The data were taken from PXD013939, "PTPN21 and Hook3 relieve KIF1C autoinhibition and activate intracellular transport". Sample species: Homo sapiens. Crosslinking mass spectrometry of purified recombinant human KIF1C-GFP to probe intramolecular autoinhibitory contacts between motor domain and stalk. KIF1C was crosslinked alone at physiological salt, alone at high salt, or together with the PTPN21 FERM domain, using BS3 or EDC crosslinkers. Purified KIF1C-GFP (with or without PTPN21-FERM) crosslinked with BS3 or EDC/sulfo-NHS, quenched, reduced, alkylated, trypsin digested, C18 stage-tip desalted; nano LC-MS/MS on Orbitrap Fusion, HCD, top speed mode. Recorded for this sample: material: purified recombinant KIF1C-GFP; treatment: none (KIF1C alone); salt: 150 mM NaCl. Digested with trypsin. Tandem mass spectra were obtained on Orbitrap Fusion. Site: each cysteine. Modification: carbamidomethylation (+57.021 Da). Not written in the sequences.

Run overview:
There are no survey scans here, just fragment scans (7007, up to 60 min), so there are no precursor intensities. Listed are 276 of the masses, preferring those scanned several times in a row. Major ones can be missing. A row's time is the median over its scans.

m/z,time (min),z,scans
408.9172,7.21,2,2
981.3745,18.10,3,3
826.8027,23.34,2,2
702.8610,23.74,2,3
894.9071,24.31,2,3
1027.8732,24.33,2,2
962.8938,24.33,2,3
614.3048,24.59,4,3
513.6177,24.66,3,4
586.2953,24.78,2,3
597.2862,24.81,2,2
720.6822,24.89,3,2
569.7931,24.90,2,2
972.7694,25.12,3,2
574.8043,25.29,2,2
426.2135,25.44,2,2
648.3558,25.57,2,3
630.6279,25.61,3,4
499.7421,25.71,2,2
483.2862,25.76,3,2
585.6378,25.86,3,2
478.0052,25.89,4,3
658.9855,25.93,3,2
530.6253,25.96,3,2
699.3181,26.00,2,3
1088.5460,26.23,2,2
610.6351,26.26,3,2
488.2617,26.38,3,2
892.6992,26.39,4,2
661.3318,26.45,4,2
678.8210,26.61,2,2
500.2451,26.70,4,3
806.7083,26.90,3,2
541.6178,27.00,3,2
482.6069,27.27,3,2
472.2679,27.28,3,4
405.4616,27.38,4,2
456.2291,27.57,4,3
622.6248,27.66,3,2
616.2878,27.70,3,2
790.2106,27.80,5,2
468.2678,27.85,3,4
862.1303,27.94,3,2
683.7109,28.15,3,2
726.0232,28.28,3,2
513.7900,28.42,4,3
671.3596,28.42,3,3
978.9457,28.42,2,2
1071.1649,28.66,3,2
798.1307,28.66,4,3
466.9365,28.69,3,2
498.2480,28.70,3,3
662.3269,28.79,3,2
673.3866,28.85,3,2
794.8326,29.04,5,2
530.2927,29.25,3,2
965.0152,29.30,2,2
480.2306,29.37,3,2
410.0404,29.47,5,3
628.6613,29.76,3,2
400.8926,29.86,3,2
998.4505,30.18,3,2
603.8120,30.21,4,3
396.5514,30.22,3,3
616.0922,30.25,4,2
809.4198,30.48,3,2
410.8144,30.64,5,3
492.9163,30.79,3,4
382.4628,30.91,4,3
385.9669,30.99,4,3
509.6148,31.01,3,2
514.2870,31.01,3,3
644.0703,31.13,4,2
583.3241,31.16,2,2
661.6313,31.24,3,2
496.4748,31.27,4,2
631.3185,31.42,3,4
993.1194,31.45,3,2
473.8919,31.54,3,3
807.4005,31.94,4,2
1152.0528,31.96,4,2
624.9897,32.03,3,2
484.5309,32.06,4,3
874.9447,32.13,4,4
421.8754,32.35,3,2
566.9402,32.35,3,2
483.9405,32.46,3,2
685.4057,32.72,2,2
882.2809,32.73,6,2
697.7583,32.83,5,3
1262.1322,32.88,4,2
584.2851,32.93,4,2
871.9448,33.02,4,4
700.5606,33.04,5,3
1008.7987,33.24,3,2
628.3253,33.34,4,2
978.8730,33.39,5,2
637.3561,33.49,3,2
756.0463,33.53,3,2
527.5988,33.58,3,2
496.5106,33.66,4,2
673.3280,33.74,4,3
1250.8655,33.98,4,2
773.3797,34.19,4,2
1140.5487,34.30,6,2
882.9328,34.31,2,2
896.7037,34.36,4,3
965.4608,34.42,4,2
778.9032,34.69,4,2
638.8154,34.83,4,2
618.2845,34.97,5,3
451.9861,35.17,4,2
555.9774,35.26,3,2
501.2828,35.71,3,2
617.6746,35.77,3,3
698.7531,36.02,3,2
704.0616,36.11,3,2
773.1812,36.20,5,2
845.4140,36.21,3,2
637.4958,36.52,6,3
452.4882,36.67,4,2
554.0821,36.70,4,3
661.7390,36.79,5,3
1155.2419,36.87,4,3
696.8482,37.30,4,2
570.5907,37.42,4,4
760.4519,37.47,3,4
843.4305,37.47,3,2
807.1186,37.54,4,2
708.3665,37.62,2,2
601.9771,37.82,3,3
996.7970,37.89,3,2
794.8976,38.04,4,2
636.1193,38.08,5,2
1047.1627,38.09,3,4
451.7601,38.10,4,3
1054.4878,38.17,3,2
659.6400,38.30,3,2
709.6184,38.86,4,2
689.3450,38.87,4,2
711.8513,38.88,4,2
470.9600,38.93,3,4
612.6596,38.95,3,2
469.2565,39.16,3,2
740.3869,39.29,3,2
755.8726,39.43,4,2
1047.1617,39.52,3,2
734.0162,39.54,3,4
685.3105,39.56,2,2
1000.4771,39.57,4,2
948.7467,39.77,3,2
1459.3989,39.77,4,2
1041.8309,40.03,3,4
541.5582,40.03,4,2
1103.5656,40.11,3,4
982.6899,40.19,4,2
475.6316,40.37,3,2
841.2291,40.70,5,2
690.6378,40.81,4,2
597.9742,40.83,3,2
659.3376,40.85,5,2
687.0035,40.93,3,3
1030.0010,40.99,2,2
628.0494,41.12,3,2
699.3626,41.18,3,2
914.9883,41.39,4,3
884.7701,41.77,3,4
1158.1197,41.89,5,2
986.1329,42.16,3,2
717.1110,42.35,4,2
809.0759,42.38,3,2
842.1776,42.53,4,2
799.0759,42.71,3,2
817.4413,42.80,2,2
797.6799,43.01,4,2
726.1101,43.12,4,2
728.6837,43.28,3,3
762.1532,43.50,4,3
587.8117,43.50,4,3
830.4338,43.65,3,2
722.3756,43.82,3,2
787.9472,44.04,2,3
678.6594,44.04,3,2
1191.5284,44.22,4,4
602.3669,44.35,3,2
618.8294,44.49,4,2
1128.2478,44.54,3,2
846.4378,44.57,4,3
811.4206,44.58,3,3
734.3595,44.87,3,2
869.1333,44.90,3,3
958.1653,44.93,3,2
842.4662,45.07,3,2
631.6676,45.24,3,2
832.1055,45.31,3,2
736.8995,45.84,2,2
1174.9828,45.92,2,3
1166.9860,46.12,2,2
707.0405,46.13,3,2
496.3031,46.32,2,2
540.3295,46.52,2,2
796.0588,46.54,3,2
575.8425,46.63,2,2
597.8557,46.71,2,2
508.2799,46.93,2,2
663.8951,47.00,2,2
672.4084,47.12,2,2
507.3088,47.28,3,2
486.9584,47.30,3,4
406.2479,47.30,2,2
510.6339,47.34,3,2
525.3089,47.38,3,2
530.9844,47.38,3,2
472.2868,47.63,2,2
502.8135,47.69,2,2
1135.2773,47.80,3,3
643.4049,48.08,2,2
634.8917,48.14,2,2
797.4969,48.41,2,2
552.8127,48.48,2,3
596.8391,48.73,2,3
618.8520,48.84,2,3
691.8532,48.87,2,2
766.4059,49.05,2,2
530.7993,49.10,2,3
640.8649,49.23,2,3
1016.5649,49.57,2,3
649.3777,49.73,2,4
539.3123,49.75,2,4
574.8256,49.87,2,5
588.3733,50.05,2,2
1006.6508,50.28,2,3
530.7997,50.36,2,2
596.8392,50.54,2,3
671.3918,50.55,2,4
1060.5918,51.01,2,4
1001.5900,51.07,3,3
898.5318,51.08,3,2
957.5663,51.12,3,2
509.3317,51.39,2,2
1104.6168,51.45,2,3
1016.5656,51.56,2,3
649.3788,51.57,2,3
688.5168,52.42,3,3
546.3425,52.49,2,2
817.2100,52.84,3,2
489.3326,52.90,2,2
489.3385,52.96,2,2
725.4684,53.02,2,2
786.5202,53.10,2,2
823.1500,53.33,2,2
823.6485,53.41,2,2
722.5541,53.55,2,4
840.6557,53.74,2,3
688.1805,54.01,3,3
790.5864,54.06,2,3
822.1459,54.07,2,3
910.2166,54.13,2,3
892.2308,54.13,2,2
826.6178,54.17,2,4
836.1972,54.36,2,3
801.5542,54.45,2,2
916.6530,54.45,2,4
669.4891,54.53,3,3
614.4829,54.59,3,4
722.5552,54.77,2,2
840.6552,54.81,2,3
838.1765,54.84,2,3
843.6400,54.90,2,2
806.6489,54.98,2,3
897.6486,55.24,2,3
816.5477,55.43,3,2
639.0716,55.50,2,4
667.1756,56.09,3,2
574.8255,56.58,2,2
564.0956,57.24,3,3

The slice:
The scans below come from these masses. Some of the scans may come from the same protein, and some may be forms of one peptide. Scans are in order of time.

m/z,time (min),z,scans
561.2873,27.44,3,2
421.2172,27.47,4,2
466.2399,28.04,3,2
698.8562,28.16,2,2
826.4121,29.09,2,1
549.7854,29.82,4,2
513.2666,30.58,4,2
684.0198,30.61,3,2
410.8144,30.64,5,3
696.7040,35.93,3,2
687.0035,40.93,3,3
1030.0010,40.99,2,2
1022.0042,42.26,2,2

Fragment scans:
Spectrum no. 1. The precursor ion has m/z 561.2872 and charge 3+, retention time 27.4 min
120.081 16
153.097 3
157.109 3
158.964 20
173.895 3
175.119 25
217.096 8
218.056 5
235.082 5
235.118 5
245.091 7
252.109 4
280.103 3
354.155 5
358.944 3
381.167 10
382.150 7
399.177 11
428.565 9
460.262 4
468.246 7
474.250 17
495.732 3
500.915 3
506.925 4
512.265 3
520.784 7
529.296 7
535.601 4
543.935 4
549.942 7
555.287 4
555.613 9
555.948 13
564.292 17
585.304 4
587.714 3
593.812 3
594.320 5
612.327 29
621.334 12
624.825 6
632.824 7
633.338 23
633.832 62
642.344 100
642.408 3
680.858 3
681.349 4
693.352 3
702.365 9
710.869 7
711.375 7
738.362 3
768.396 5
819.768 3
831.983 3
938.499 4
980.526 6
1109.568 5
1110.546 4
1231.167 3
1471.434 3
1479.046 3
Candidate peptides:
#1 FNHPEQARLERER (prob. 99%)
Explained peaks: 175.12 y1, 460.26 y3, 529.30 y8++, 593.81 y9++, 642.34 y10++, 428.57 y10+++, 710.87 y11++, 474.25 y11+++, 512.27 y12+++, 399.18 b3, 157.11 y1-H2O, 520.78 y8-NH3++, 585.30 y9-NH3++, 633.34 y10-H2O++, 633.83 y10-NH3++, 702.37 y11-NH3++, 245.09 b2-NH3, 381.17 b3-H2O, 382.15 b3-NH3, 555.29 p-H2O+++, 555.61 p-NH3+++, 235.12 int HP, 252.11 int NH, 120.08 imm F, 555.95 p-NH3+++ isotope, 711.38 y11++ isotope

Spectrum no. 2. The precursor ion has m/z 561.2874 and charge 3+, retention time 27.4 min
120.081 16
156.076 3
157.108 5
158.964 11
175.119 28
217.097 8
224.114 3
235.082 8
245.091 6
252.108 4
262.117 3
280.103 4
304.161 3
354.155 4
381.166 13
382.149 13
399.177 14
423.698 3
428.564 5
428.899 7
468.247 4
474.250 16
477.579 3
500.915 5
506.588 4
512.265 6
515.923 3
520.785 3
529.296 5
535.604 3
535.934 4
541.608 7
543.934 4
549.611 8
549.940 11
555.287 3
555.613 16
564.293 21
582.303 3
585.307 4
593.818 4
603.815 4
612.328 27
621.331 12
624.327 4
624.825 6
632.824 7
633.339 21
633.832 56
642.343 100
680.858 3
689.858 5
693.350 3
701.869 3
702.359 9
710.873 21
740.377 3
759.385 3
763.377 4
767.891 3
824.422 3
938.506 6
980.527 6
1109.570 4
Same precursor as scan 1 and at about the same time. Recurring here: scan 1's y1, y8++, y9++, y10++, y10+++, y11++, y11+++ and y12+++.
Candidate peptides:
#1 FNHPEQARLERER (prob. 99%)
Explained peaks: 175.12 y1, 304.16 y2, 529.30 y8++, 593.82 y9++, 642.34 y10++, 428.56 y10+++, 710.87 y11++, 474.25 y11+++, 767.89 y12++, 512.27 y12+++, 262.12 b2, 399.18 b3, 157.11 y1-H2O, 520.79 y8-NH3++, 585.31 y9-NH3++, 633.34 y10-H2O++, 633.83 y10-NH3++, 701.87 y11-H2O++, 702.36 y11-NH3++, 759.39 y12-NH3++, 245.09 b2-NH3, 381.17 b3-H2O, 382.15 b3-NH3, 555.29 p-H2O+++, 555.61 p-NH3+++, 224.11 int NH-CO, 252.11 int NH, 120.08 imm F, 428.90 y10+++ isotope

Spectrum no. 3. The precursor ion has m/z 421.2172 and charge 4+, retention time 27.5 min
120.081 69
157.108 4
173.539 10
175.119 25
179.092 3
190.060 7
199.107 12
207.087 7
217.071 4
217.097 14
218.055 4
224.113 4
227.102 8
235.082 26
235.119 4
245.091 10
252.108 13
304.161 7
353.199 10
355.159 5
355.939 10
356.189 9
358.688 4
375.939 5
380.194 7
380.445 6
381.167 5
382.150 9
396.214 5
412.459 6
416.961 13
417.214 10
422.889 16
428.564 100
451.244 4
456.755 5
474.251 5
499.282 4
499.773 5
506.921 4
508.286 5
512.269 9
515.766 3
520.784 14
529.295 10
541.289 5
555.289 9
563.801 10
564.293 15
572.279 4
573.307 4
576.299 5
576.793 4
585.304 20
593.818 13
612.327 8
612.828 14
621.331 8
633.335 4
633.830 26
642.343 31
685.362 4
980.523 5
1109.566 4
The same neutral mass as scan 1, in a different charge state and at about the same time. Shared peaks include scan 1's y1, y8++, y9++, y10++, y10+++, y11+++ and y12+++.
Candidate peptides:
#1 FNHPEQARLERER (prob. 99%)
Explained peaks: 175.12 y1, 304.16 y2, 529.30 y8++, 353.20 y8+++, 593.82 y9++, 396.21 y9+++, 642.34 y10++, 428.56 y10+++, 474.25 y11+++, 355.94 y11++++, 512.27 y12+++, 157.11 y1-H2O, 572.28 y4-NH3, 685.36 y5-NH3, 456.76 y7-NH3++, 520.78 y8-NH3++, 585.30 y9-NH3++, 633.34 y10-H2O++, 633.83 y10-NH3++, 245.09 b2-NH3, 381.17 b3-H2O, 382.15 b3-NH3, 416.96 p-NH3++++, 199.11 int PE-CO, 224.11 int NH-CO, 227.10 int PE, 235.12 int HP, 252.11 int NH, 355.16 int PEQ, 120.08 imm F, 356.19 y11++++ isotope, 417.21 p-NH3++++ isotope

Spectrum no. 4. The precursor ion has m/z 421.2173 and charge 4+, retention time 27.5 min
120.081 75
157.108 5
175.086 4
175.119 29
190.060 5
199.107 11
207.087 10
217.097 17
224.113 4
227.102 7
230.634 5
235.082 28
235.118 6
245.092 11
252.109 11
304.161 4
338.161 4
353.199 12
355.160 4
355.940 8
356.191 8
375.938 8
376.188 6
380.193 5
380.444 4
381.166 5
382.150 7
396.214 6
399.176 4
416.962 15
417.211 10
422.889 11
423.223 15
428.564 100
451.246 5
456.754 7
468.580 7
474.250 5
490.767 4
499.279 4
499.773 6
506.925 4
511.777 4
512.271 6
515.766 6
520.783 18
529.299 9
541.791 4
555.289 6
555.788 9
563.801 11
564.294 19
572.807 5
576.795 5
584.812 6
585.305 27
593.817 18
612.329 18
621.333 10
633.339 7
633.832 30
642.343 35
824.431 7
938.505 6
The same neutral mass as scan 2, at another charge and at about the same time. Recurring here: that scan's b3, y1, y2, y8++, y9++, y10++, y10+++ and y11+++.
Candidate peptides:
#1 FNHPEQARLERER (prob. 99%)
Explained peaks: 175.12 y1, 304.16 y2, 230.63 y3++, 529.30 y8++, 353.20 y8+++, 593.82 y9++, 396.21 y9+++, 642.34 y10++, 428.56 y10+++, 474.25 y11+++, 355.94 y11++++, 399.18 b3, 157.11 y1-H2O, 456.75 y7-NH3++, 520.78 y8-NH3++, 584.81 y9-H2O++, 585.31 y9-NH3++, 633.34 y10-H2O++, 633.83 y10-NH3++, 245.09 b2-NH3, 381.17 b3-H2O, 382.15 b3-NH3, 416.96 p-NH3++++, 199.11 int PE-CO, 224.11 int NH-CO, 227.10 int PE, 235.12 int HP, 252.11 int NH, 355.16 int PEQ, 120.08 imm F, 356.19 y11++++ isotope, 417.21 p-NH3++++ isotope

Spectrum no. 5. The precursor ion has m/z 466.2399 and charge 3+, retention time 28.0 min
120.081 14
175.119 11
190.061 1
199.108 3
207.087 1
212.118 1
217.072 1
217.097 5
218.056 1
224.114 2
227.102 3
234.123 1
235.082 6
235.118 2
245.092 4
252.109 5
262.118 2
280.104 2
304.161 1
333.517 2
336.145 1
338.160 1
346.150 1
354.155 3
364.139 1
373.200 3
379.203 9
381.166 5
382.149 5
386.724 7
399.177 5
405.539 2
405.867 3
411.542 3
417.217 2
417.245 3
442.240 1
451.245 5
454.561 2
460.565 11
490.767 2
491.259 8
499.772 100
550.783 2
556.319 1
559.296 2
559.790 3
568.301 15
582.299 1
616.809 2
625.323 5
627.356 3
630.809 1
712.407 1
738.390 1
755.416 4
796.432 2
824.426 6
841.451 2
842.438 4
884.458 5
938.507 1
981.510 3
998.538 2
Against scan 3, this peptide measures about 285.14 Da lighter. Shared peaks include scan 3's y1 and y2. Shifted by that mass, divided by the ion's charge: that scan's y8++ to 386.72 (y6++ here), y9++ to 451.25 (y7++ here), y10++ to 499.77 (y8++ here), y10+++ to 333.52 (y8+++ here), y11+++ to 379.20 (y9+++ here).
Candidate peptides:
#1 FNHPEQARLER (prob. 99%)
Explained peaks: 175.12 y1, 304.16 y2, 417.25 y3, 386.72 y6++, 451.25 y7++, 998.54 y8, 499.77 y8++, 333.52 y8+++, 568.30 y9++, 379.20 y9+++, 625.32 y10++, 417.22 y10+++, 262.12 b2, 399.18 b3, 556.32 y4-NH3, 627.36 y5-NH3, 755.42 y6-NH3, 884.46 y7-NH3, 442.24 y7-H2O++, 981.51 y8-NH3, 490.77 y8-H2O++, 491.26 y8-NH3++, 559.30 y9-H2O++, 559.79 y9-NH3++, 616.81 y10-NH3++, 245.09 b2-NH3, 381.17 b3-H2O, 382.15 b3-NH3, 234.12 a2, 460.57 p-NH3+++, 199.11 int PE-CO, 224.11 int NH-CO, 227.10 int PE, 235.12 int HP, 252.11 int NH, 582.30 int PEQAR, 120.08 imm F

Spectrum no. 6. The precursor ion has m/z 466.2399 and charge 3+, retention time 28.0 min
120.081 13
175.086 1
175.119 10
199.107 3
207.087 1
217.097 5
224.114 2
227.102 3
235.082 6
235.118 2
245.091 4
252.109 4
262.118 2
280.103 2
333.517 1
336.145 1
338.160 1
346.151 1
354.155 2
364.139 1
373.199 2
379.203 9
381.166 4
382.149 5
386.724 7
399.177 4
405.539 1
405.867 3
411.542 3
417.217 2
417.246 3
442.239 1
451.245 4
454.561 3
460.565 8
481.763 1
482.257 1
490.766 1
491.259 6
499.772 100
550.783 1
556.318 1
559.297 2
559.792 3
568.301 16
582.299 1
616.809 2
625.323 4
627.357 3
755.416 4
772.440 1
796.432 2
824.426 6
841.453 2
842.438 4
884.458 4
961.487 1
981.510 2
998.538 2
Same precursor as scan 5 and at about the same time. Recurring here: scan 5's y7++, y8, y8++, y8+++, y9++, y9+++, y10++ and y10+++.
Candidate peptides:
#1 FNHPEQARLER (prob. 99%)
Explained peaks: 175.12 y1, 417.25 y3, 772.44 y6, 386.72 y6++, 451.25 y7++, 998.54 y8, 499.77 y8++, 333.52 y8+++, 568.30 y9++, 379.20 y9+++, 625.32 y10++, 417.22 y10+++, 262.12 b2, 399.18 b3, 556.32 y4-NH3, 627.36 y5-NH3, 755.42 y6-NH3, 884.46 y7-NH3, 442.24 y7-H2O++, 981.51 y8-NH3, 490.77 y8-H2O++, 491.26 y8-NH3++, 559.30 y9-H2O++, 559.79 y9-NH3++, 616.81 y10-NH3++, 245.09 b2-NH3, 381.17 b3-H2O, 382.15 b3-NH3, 460.57 p-NH3+++, 199.11 int PE-CO, 224.11 int NH-CO, 227.10 int PE, 235.12 int HP, 252.11 int NH, 582.30 int PEQAR, 120.08 imm F

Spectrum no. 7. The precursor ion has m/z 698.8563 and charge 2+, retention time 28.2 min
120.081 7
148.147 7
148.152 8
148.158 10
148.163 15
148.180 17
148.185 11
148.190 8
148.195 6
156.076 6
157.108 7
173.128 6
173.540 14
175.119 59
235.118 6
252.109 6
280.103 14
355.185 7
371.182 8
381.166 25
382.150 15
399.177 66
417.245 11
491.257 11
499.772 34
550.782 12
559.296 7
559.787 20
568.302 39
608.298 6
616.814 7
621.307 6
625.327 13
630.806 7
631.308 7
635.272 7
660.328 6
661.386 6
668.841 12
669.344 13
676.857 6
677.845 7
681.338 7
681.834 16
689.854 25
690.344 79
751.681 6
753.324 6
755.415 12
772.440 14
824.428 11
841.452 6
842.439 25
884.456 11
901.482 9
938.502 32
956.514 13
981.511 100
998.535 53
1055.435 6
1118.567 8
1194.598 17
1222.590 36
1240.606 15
The same neutral mass as scan 5, in a different charge state and at about the same time. Recurring here: scan 5's b3, y1, y3, y8, y8++, y9++ and y10++.
Candidate peptides:
#1 FNHPEQARLER (prob. 99%)
Explained peaks: 175.12 y1, 417.25 y3, 772.44 y6, 901.48 y7, 998.54 y8, 499.77 y8++, 568.30 y9++, 625.33 y10++, 399.18 b3, 753.32 b6, 1222.59 b10, 157.11 y1-H2O, 755.42 y6-NH3, 884.46 y7-NH3, 981.51 y8-NH3, 491.26 y8-NH3++, 1118.57 y9-NH3, 559.30 y9-H2O++, 559.79 y9-NH3++, 616.81 y10-NH3++, 381.17 b3-H2O, 382.15 b3-NH3, 371.18 a3, 1194.60 a10, 689.85 p-H2O++, 690.34 p-NH3++, 235.12 int HP, 252.11 int NH, 120.08 imm F

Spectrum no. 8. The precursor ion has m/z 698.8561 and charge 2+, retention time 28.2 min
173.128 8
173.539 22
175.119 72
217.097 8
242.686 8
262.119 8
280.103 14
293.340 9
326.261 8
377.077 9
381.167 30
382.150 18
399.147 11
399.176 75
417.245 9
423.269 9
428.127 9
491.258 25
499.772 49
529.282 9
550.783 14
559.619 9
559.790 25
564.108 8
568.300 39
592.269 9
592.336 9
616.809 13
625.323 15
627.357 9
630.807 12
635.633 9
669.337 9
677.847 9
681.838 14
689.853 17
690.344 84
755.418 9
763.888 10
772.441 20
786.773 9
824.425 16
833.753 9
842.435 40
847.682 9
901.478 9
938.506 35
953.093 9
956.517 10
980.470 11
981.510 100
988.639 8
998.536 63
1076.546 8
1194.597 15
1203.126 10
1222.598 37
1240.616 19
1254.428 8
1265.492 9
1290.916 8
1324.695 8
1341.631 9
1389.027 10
Same neutral mass as scan 5, in a different charge state and at about the same time. The peaks in common include that scan's b2, b3, y1, y3, y8, y8++, y9++ and y10++.
Candidate peptides:
#1 FNHPEQARLER (prob. 99%)
Explained peaks: 175.12 y1, 417.25 y3, 772.44 y6, 901.48 y7, 998.54 y8, 499.77 y8++, 568.30 y9++, 625.32 y10++, 262.12 b2, 399.18 b3, 980.47 b8, 1222.60 b10, 627.36 y5-NH3, 755.42 y6-NH3, 981.51 y8-NH3, 491.26 y8-NH3++, 559.79 y9-NH3++, 616.81 y10-NH3++, 381.17 b3-H2O, 382.15 b3-NH3, 1194.60 a10, 689.85 p-H2O++, 690.34 p-NH3++

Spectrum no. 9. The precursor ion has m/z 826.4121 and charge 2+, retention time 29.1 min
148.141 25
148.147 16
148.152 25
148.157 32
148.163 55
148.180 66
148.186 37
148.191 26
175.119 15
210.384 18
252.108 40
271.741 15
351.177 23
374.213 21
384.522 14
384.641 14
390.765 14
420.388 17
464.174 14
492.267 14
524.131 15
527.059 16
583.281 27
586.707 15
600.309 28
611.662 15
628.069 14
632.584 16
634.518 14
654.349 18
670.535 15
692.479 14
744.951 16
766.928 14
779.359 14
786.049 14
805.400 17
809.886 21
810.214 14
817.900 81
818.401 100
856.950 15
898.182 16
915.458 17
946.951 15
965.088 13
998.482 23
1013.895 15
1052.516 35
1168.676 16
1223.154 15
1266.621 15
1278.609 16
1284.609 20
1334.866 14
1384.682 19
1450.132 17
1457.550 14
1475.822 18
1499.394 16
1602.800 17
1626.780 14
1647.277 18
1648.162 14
Candidate peptides:
#1 NHVFRFNHPEQAR (prob. 99%)
Explained peaks: 175.12 y1, 374.21 y3, 600.31 y5, 998.48 y8, 252.11 b2, 351.18 b3, 654.35 b5, 915.46 b7, 1052.52 b8, 1278.61 b10, 583.28 y5-NH3, 817.90 p-NH3++, 818.40 p-NH3++ isotope

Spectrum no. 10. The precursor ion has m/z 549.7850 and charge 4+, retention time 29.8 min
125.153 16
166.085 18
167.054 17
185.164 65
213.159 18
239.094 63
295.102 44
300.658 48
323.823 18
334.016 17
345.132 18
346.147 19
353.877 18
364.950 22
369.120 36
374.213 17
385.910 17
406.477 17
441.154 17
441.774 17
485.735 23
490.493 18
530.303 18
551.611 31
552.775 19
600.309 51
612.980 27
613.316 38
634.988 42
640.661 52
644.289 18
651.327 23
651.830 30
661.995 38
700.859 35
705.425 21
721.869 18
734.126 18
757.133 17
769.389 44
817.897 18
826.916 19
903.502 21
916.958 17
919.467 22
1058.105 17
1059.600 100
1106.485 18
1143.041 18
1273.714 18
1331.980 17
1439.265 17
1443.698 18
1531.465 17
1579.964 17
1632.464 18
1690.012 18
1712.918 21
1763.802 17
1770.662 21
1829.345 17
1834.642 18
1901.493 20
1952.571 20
Candidate peptides:
#1 IVM[Oxidation]GKNHVFRFNHPEQAR (prob. 90%)
Explained peaks: 374.21 y3, 600.31 y5, 300.66 y5++, 651.33 y10++, 700.86 y11++, 769.39 y12++, 612.98 y15+++, 662.00 y16+++, 213.16 b2, 817.90 y13-NH3++, 721.87 b12-NH3++, 185.16 a2, 613.32 y15+++ isotope, 651.83 y10++ isotope

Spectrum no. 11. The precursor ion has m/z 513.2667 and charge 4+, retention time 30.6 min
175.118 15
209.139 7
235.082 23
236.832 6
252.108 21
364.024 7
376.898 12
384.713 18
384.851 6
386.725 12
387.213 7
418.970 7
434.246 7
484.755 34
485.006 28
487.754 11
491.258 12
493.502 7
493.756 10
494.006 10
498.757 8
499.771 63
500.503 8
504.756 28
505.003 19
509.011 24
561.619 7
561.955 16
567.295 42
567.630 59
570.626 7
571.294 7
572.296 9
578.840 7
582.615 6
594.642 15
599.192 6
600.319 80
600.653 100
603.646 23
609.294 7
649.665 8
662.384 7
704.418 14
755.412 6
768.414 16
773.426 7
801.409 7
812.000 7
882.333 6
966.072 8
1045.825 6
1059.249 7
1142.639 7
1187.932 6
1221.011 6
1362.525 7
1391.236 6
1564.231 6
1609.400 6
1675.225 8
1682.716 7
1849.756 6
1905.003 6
Against scan 5, this peptide measures about 653.34 Da heavier. Shared peaks include that scan's y1, y6++ and y8++.
Candidate peptides:
#1 NHVFRFNHPEQARLER (prob. 90%)
Explained peaks: 175.12 y1, 386.73 y6++, 499.77 y8++, 567.30 y13+++, 600.32 y14+++, 484.76 y15++++, 252.11 b2, 801.41 b6, 755.41 y6-NH3, 491.26 y8-NH3++, 235.08 b2-NH3, 509.01 p-NH3++++, 485.01 y15++++ isotope, 567.63 y13+++ isotope, 600.65 y14+++ isotope

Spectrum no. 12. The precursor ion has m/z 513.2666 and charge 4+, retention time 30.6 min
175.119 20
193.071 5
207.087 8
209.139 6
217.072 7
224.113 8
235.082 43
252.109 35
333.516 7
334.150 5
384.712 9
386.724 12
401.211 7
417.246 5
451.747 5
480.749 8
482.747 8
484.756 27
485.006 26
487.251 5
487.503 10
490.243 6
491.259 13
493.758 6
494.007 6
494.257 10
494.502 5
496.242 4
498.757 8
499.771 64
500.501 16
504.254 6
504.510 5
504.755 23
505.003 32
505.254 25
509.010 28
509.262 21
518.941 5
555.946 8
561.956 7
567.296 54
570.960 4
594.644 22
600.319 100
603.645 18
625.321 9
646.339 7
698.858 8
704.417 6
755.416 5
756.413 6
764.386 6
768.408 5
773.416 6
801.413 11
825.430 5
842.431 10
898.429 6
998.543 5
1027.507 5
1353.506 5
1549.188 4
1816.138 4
The same precursor as scan 11 and at about the same time. Shared peaks include scan 11's b2, b6, y1, y6++, y8++, y13+++, y14+++ and y15++++.
Candidate peptides:
#1 NHVFRFNHPEQARLER (prob. 99%)
Explained peaks: 175.12 y1, 417.25 y3, 386.72 y6++, 998.54 y8, 499.77 y8++, 333.52 y8+++, 625.32 y10++, 698.86 y11++, 567.30 y13+++, 600.32 y14+++, 484.76 y15++++, 252.11 b2, 801.41 b6, 401.21 b6++, 755.42 y6-NH3, 491.26 y8-NH3++, 235.08 b2-NH3, 334.15 b3-NH3, 898.43 b7-NH3, 224.11 a2, 773.42 a6, 509.01 p-NH3++++, 485.01 y15++++ isotope, 509.26 p-NH3++++ isotope

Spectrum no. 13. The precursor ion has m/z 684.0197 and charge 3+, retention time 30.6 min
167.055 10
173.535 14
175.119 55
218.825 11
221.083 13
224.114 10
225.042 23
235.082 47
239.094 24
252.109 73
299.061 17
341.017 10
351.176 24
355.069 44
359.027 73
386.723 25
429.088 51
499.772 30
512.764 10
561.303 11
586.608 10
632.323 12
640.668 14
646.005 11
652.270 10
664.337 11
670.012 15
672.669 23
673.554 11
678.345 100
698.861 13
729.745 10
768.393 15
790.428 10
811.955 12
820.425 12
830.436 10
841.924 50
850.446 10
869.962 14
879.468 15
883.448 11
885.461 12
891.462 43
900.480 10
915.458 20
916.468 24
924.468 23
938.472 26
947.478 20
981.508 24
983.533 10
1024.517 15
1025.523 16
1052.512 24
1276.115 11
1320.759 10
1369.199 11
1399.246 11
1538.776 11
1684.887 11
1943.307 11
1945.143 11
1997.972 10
The same neutral mass as scan 12, at another charge and at about the same time. Recurring here: scan 12's b2, y1, y6++, y8++ and y11++.
Candidate peptides:
#1 NHVFRFNHPEQARLER (prob. 90%)
Explained peaks: 175.12 y1, 386.72 y6++, 499.77 y8++, 698.86 y11++, 850.45 y13++, 646.01 y15+++, 252.11 b2, 351.18 b3, 915.46 b7, 1052.51 b8, 938.47 b15++, 981.51 y8-NH3, 768.39 y12-NH3++, 841.92 y13-NH3++, 891.46 y14-NH3++, 235.08 b2-NH3, 224.11 a2, 1024.52 a8, 678.35 p-NH3+++, 1025.52 p++

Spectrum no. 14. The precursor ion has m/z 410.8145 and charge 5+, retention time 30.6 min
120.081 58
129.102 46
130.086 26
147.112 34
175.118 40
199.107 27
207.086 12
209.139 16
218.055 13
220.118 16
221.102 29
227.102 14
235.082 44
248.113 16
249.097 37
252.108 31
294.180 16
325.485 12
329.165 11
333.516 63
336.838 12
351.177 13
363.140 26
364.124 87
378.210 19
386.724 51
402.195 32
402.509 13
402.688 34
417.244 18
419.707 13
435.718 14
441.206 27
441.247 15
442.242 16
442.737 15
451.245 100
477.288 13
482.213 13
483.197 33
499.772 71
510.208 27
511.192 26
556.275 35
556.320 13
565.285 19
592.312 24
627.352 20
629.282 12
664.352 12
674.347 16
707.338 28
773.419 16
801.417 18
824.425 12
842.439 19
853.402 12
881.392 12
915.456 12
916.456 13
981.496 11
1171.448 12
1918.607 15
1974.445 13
Same neutral mass as scan 13, at another charge and at about the same time. Recurring here: that scan's b2, b3, b7, y1, y6++ and y8++.
Candidate peptides:
#1 NHVFRFNHPEQARLER (prob. 99%)
Explained peaks: 175.12 y1, 417.24 y3, 386.72 y6++, 451.25 y7++, 499.77 y8++, 333.52 y8+++, 252.11 b2, 351.18 b3, 801.42 b6, 915.46 b7, 556.32 y4-NH3, 627.35 y5-NH3, 378.21 y6-NH3++, 442.24 y7-H2O++, 235.08 b2-NH3, 773.42 a6, 565.29 int FRFN, 120.08 imm F, 916.46 b7 isotope

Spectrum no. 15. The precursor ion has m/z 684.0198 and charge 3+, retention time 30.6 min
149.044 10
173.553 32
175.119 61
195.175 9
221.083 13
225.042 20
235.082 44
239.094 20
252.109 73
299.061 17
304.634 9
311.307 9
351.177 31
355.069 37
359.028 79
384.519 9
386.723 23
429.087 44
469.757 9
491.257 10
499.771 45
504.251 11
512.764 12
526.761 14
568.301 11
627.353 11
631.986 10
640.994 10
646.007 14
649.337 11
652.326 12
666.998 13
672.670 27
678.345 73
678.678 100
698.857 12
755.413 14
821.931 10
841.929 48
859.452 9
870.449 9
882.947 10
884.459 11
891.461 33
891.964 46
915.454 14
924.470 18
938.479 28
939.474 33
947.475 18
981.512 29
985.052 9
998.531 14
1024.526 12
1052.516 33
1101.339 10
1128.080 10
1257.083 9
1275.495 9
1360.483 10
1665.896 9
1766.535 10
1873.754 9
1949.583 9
The same neutral mass as scan 11, at another charge and at about the same time. The peaks in common include scan 11's b2, y1, y6++ and y8++.
Candidate peptides:
#1 NHVFRFNHPEQARLER (prob. 90%)
Explained peaks: 175.12 y1, 386.72 y6++, 998.53 y8, 499.77 y8++, 568.30 y9++, 698.86 y11++, 646.01 y15+++, 252.11 b2, 351.18 b3, 915.45 b7, 1052.52 b8, 526.76 b8++, 627.35 y5-NH3, 755.41 y6-NH3, 884.46 y7-NH3, 981.51 y8-NH3, 491.26 y8-NH3++, 841.93 y13-NH3++, 891.46 y14-NH3++, 235.08 b2-NH3, 1024.53 a8, 678.35 p-NH3+++, 678.68 p-NH3+++ isotope, 891.96 y14-NH3++ isotope

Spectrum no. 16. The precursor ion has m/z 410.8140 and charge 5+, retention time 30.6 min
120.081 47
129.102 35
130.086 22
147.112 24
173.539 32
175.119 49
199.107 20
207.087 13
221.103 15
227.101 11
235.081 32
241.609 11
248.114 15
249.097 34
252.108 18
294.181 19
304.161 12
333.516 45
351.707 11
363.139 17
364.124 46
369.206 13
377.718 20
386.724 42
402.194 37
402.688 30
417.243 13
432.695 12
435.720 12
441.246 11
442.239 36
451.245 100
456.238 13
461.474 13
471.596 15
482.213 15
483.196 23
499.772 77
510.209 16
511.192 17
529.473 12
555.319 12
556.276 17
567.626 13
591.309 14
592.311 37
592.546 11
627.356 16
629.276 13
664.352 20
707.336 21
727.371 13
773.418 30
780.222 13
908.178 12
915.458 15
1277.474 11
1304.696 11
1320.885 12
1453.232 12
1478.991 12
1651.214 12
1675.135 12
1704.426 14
Same precursor as scan 14 and at about the same time. Shared peaks include scan 14's b2, b7, y1, y3, y6++, y7++, y8++ and y8+++.
Candidate peptides:
#1 NHVFRFNHPEQARLER (prob. 99%)
Explained peaks: 175.12 y1, 304.16 y2, 417.24 y3, 386.72 y6++, 451.25 y7++, 499.77 y8++, 333.52 y8+++, 252.11 b2, 915.46 b7, 627.36 y5-NH3, 377.72 y6-H2O++, 442.24 y7-H2O++, 235.08 b2-NH3, 120.08 imm F

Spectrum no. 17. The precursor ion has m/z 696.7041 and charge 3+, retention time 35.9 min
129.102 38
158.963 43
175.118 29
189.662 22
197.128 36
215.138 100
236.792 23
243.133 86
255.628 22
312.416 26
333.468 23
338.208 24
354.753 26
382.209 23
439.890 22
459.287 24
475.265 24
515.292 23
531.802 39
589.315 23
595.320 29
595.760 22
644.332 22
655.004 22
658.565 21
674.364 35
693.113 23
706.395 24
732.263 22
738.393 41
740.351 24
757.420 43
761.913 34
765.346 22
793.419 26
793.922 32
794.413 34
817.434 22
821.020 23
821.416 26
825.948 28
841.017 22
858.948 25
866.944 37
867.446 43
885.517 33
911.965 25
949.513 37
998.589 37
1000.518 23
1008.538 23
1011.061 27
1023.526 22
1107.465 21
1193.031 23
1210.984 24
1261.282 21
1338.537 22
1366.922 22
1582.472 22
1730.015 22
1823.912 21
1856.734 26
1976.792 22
Candidate peptides:
#1 ELLEQQGIDIKLEM[Oxidation]EKR (prob. 99%)
Explained peaks: 175.12 y1, 821.42 y6, 949.51 y7, 475.27 y7++, 531.80 y8++, 589.32 y9++, 674.36 y11++, 738.39 y12++, 866.94 y14++, 243.13 b2, 515.29 y4-CH4SO, 644.33 y5-CH4SO, 757.42 y6-CH4SO, 885.52 y7-CH4SO, 706.40 y12-CH4SO++, 793.42 y13-H2O++, 793.92 y13-NH3++, 338.21 b3-H2O, 215.14 a2, 867.45 y14++ isotope

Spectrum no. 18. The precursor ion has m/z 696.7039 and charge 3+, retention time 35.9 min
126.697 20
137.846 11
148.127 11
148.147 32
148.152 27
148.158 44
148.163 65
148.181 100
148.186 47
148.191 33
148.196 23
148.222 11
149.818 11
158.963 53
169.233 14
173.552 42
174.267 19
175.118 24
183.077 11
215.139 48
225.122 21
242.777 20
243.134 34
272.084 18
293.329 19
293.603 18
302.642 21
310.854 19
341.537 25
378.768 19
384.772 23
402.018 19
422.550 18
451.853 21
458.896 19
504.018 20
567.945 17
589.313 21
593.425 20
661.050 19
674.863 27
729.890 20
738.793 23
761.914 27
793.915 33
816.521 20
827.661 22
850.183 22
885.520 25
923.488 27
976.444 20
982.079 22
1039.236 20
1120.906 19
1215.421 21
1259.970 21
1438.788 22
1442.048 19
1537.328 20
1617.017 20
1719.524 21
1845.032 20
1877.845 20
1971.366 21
Same precursor as scan 17 and at about the same time. The peaks in common include that scan's b2, y1 and y9++.
Candidate peptides:
#1 ELLEQQGIDIKLEM[Oxidation]EKR (prob. 60%)
#2 another sequence or form (prob. 40%)
Explained peaks: 175.12 y1, 589.31 y9++, 923.49 y15++, 243.13 b2, 885.52 y7-CH4SO, 729.89 y12-NH3++, 793.92 y13-NH3++, 225.12 b2-H2O, 215.14 a2

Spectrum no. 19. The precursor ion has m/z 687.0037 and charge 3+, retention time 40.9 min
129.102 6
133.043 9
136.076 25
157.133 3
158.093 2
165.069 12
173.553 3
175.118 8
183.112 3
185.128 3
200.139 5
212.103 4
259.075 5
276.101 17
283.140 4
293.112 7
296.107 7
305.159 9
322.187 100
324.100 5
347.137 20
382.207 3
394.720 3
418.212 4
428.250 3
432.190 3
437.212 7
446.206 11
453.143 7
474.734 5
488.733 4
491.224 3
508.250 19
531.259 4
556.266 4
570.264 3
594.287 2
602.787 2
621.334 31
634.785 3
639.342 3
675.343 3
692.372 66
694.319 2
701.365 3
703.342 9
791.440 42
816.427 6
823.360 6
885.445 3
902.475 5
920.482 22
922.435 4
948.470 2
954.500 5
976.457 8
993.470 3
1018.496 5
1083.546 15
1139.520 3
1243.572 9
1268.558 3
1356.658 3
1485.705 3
Candidate peptides:
#1 M[Oxidation]QAVKEICYEVALADFR (prob. 99%)
Explained peaks: 175.12 y1, 322.19 y2, 437.21 y3, 508.25 y4, 621.33 y5, 692.37 y6, 791.44 y7, 920.48 y8, 1083.55 y9, 1243.57 y10, 1356.66 y11, 1485.71 y12, 276.10 b2, 347.14 b3, 446.21 b4, 703.34 b6, 816.43 b7, 976.46 b8, 488.73 b8++, 1139.52 b9, 570.26 b9++, 1268.56 b10, 634.79 b10++, 158.09 y1-NH3, 305.16 y2-NH3, 491.22 y4-NH3, 675.34 y6-NH3, 902.48 y8-H2O, 212.10 b2-CH4SO, 259.08 b2-NH3, 283.14 b3-CH4SO, 382.21 b4-CH4SO, 639.34 b6-CH4SO, 418.21 a4, 157.13 int AL-CO, 185.13 int AL, 293.11 int YE, 296.11 int CY-CO, 324.10 int CY, 428.25 int AVKE, 453.14 int CYE, 531.26 int KEIC, 133.04 imm C(cam), 136.08 imm Y

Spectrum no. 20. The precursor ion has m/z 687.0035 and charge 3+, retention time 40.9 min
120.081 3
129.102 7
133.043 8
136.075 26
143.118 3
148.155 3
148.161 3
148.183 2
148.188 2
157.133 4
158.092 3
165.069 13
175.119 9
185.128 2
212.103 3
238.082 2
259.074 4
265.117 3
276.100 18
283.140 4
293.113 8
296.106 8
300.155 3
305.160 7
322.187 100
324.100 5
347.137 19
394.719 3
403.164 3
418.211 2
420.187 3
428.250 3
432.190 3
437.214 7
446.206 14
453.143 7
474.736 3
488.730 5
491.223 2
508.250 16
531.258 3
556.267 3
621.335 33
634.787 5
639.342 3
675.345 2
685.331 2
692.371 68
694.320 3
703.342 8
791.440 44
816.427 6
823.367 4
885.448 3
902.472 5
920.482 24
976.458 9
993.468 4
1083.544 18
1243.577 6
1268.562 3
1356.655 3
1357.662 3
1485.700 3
Same precursor as scan 19 and at about the same time. Recurring here: that scan's y5, y6, y7, y8, y9, y10, y11 and y12.
Candidate peptides:
#1 M[Oxidation]QAVKEICYEVALADFR (prob. 99%)
Explained peaks: 175.12 y1, 322.19 y2, 437.21 y3, 508.25 y4, 621.34 y5, 692.37 y6, 791.44 y7, 920.48 y8, 1083.54 y9, 1243.58 y10, 1356.66 y11, 1485.70 y12, 276.10 b2, 347.14 b3, 446.21 b4, 703.34 b6, 816.43 b7, 976.46 b8, 488.73 b8++, 1268.56 b10, 634.79 b10++, 158.09 y1-NH3, 305.16 y2-NH3, 420.19 y3-NH3, 491.22 y4-NH3, 675.35 y6-NH3, 902.47 y8-H2O, 212.10 b2-CH4SO, 259.07 b2-NH3, 283.14 b3-CH4SO, 639.34 b6-CH4SO, 685.33 b6-H2O, 418.21 a4, 157.13 int AL-CO, 185.13 int AL, 265.12 int YE-CO, 293.11 int YE, 296.11 int CY-CO, 300.16 int EVA, 324.10 int CY, 403.16 int EIC, 428.25 int AVKE, 453.14 int CYE, 531.26 int KEIC, 120.08 imm F, 133.04 imm C(cam), 136.08 imm Y, 1357.66 y11 isotope

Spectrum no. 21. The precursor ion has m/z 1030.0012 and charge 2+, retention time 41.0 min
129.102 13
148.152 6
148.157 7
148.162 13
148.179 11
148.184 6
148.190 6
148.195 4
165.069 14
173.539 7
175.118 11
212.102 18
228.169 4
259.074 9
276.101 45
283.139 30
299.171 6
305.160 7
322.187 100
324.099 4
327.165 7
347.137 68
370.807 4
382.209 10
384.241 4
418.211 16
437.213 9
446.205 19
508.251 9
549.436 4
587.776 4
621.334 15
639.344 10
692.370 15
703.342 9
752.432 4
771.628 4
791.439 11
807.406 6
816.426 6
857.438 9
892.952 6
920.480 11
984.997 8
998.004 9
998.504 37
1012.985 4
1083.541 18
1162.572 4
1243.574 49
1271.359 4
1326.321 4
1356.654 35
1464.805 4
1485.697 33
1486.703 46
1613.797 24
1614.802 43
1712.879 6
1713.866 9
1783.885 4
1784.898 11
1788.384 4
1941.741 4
Same neutral mass as scan 20, in a different charge state and at about the same time. Shared peaks include scan 20's y5, y6, y7, y8, y9, y10, y11 and y12.
Candidate peptides:
#1 M[Oxidation]QAVKEICYEVALADFR (prob. 99%)
Explained peaks: 175.12 y1, 322.19 y2, 437.21 y3, 508.25 y4, 621.33 y5, 692.37 y6, 791.44 y7, 920.48 y8, 1083.54 y9, 1243.57 y10, 1356.65 y11, 1485.70 y12, 1613.80 y13, 807.41 y13++, 1783.89 y15, 276.10 b2, 347.14 b3, 446.21 b4, 703.34 b6, 816.43 b7, 305.16 y2-NH3, 212.10 b2-CH4SO, 259.07 b2-NH3, 283.14 b3-CH4SO, 382.21 b4-CH4SO, 639.34 b6-CH4SO, 752.43 b7-CH4SO, 418.21 a4, 998.00 p-CH4SO++, 228.17 int VK, 299.17 int QAV, 324.10 int CY, 1486.70 y12 isotope, 1614.80 y13 isotope

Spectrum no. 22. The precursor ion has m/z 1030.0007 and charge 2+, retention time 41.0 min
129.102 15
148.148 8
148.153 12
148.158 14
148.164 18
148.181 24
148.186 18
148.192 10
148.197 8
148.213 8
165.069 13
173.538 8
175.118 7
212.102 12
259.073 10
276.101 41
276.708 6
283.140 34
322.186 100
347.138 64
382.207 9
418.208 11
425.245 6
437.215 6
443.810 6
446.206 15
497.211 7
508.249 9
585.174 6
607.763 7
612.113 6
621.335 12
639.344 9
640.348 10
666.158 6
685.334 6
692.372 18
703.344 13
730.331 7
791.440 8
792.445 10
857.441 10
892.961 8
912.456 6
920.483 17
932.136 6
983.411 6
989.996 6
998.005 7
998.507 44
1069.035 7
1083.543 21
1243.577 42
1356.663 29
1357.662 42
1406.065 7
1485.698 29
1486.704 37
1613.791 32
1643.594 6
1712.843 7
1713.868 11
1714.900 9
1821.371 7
The same precursor as scan 21 and at about the same time. Shared peaks include that scan's y6, y7, y8, y9, y10, y11, y12 and y13.
Candidate peptides:
#1 M[Oxidation]QAVKEICYEVALADFR (prob. 99%)
Explained peaks: 175.12 y1, 322.19 y2, 437.22 y3, 508.25 y4, 621.34 y5, 692.37 y6, 791.44 y7, 920.48 y8, 1083.54 y9, 1243.58 y10, 1356.66 y11, 1485.70 y12, 1613.79 y13, 276.10 b2, 347.14 b3, 446.21 b4, 703.34 b6, 212.10 b2-CH4SO, 259.07 b2-NH3, 283.14 b3-CH4SO, 382.21 b4-CH4SO, 639.34 b6-CH4SO, 685.33 b6-H2O, 912.46 b8-CH4SO, 418.21 a4, 998.01 p-CH4SO++, 1357.66 y11 isotope, 1486.70 y12 isotope

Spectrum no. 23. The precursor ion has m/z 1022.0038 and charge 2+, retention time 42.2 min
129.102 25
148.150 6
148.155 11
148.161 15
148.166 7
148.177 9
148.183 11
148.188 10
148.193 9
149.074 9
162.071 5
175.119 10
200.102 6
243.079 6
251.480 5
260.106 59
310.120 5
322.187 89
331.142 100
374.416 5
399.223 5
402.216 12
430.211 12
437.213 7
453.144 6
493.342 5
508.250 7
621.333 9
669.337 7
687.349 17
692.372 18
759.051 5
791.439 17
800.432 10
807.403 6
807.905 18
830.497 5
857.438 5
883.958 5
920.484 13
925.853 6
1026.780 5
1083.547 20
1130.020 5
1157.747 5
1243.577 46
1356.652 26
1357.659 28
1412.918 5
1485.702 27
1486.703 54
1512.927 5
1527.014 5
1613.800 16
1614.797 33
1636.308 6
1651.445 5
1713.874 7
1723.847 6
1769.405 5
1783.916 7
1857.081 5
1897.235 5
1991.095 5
Against scan 22, this peptide measures about 15.99 Da lighter. Shared peaks include scan 22's y6, y7, y8, y9, y10, y11, y12 and y13. Moved by the same mass: scan 22's b2 to 260.11, b3 to 331.14, b4 to 430.21, b6 to 687.35.
Candidate peptides:
#1 MQAVKEICYEVALADFR (prob. 99%)
Explained peaks: 175.12 y1, 322.19 y2, 437.21 y3, 508.25 y4, 621.33 y5, 692.37 y6, 791.44 y7, 920.48 y8, 1083.55 y9, 1243.58 y10, 1356.65 y11, 1485.70 y12, 1613.80 y13, 807.40 y13++, 1783.92 y15, 260.11 b2, 331.14 b3, 430.21 b4, 687.35 b6, 800.43 b7, 243.08 b2-NH3, 669.34 b6-H2O, 402.22 a4, 200.10 int QA, 453.14 int CYE, 1357.66 y11 isotope

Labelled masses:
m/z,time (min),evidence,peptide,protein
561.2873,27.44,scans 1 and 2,FNHPEQARLERER,KIF1C
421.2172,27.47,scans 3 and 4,FNHPEQARLERER,KIF1C
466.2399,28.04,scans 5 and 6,FNHPEQARLER,KIF1C
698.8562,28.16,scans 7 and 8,FNHPEQARLER,KIF1C
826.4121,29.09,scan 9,NHVFRFNHPEQAR,KIF1C (or a close relative)
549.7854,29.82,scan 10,IVM[Oxidation]GKNHVFRFNHPEQAR,KIF1C
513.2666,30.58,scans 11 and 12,NHVFRFNHPEQARLER,KIF1C
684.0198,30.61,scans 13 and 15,NHVFRFNHPEQARLER,KIF1C
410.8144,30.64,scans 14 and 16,NHVFRFNHPEQARLER,KIF1C
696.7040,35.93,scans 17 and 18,ELLEQQGIDIKLEM[Oxidation]EKR,KIF1C
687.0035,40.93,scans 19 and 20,M[Oxidation]QAVKEICYEVALADFR,KIF1C
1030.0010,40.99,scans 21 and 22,M[Oxidation]QAVKEICYEVALADFR,KIF1C
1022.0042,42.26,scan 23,MQAVKEICYEVALADFR,KIF1C

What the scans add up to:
- Scans 1, 2, 3, 4, 5, 6, 7, 8, 9, 10, 11, 12, 13, 14, 15, 16, 17, 19, 20, 21, 22 and 23: 7 peptides of Kinesin-like protein KIF1C (KIF1C, O43896). These scans cover residues 587-609, 630-646 and 749-765 of its 1103 residues. 1 of the peptides could also come from a close relative. Scan 18 may belong here too.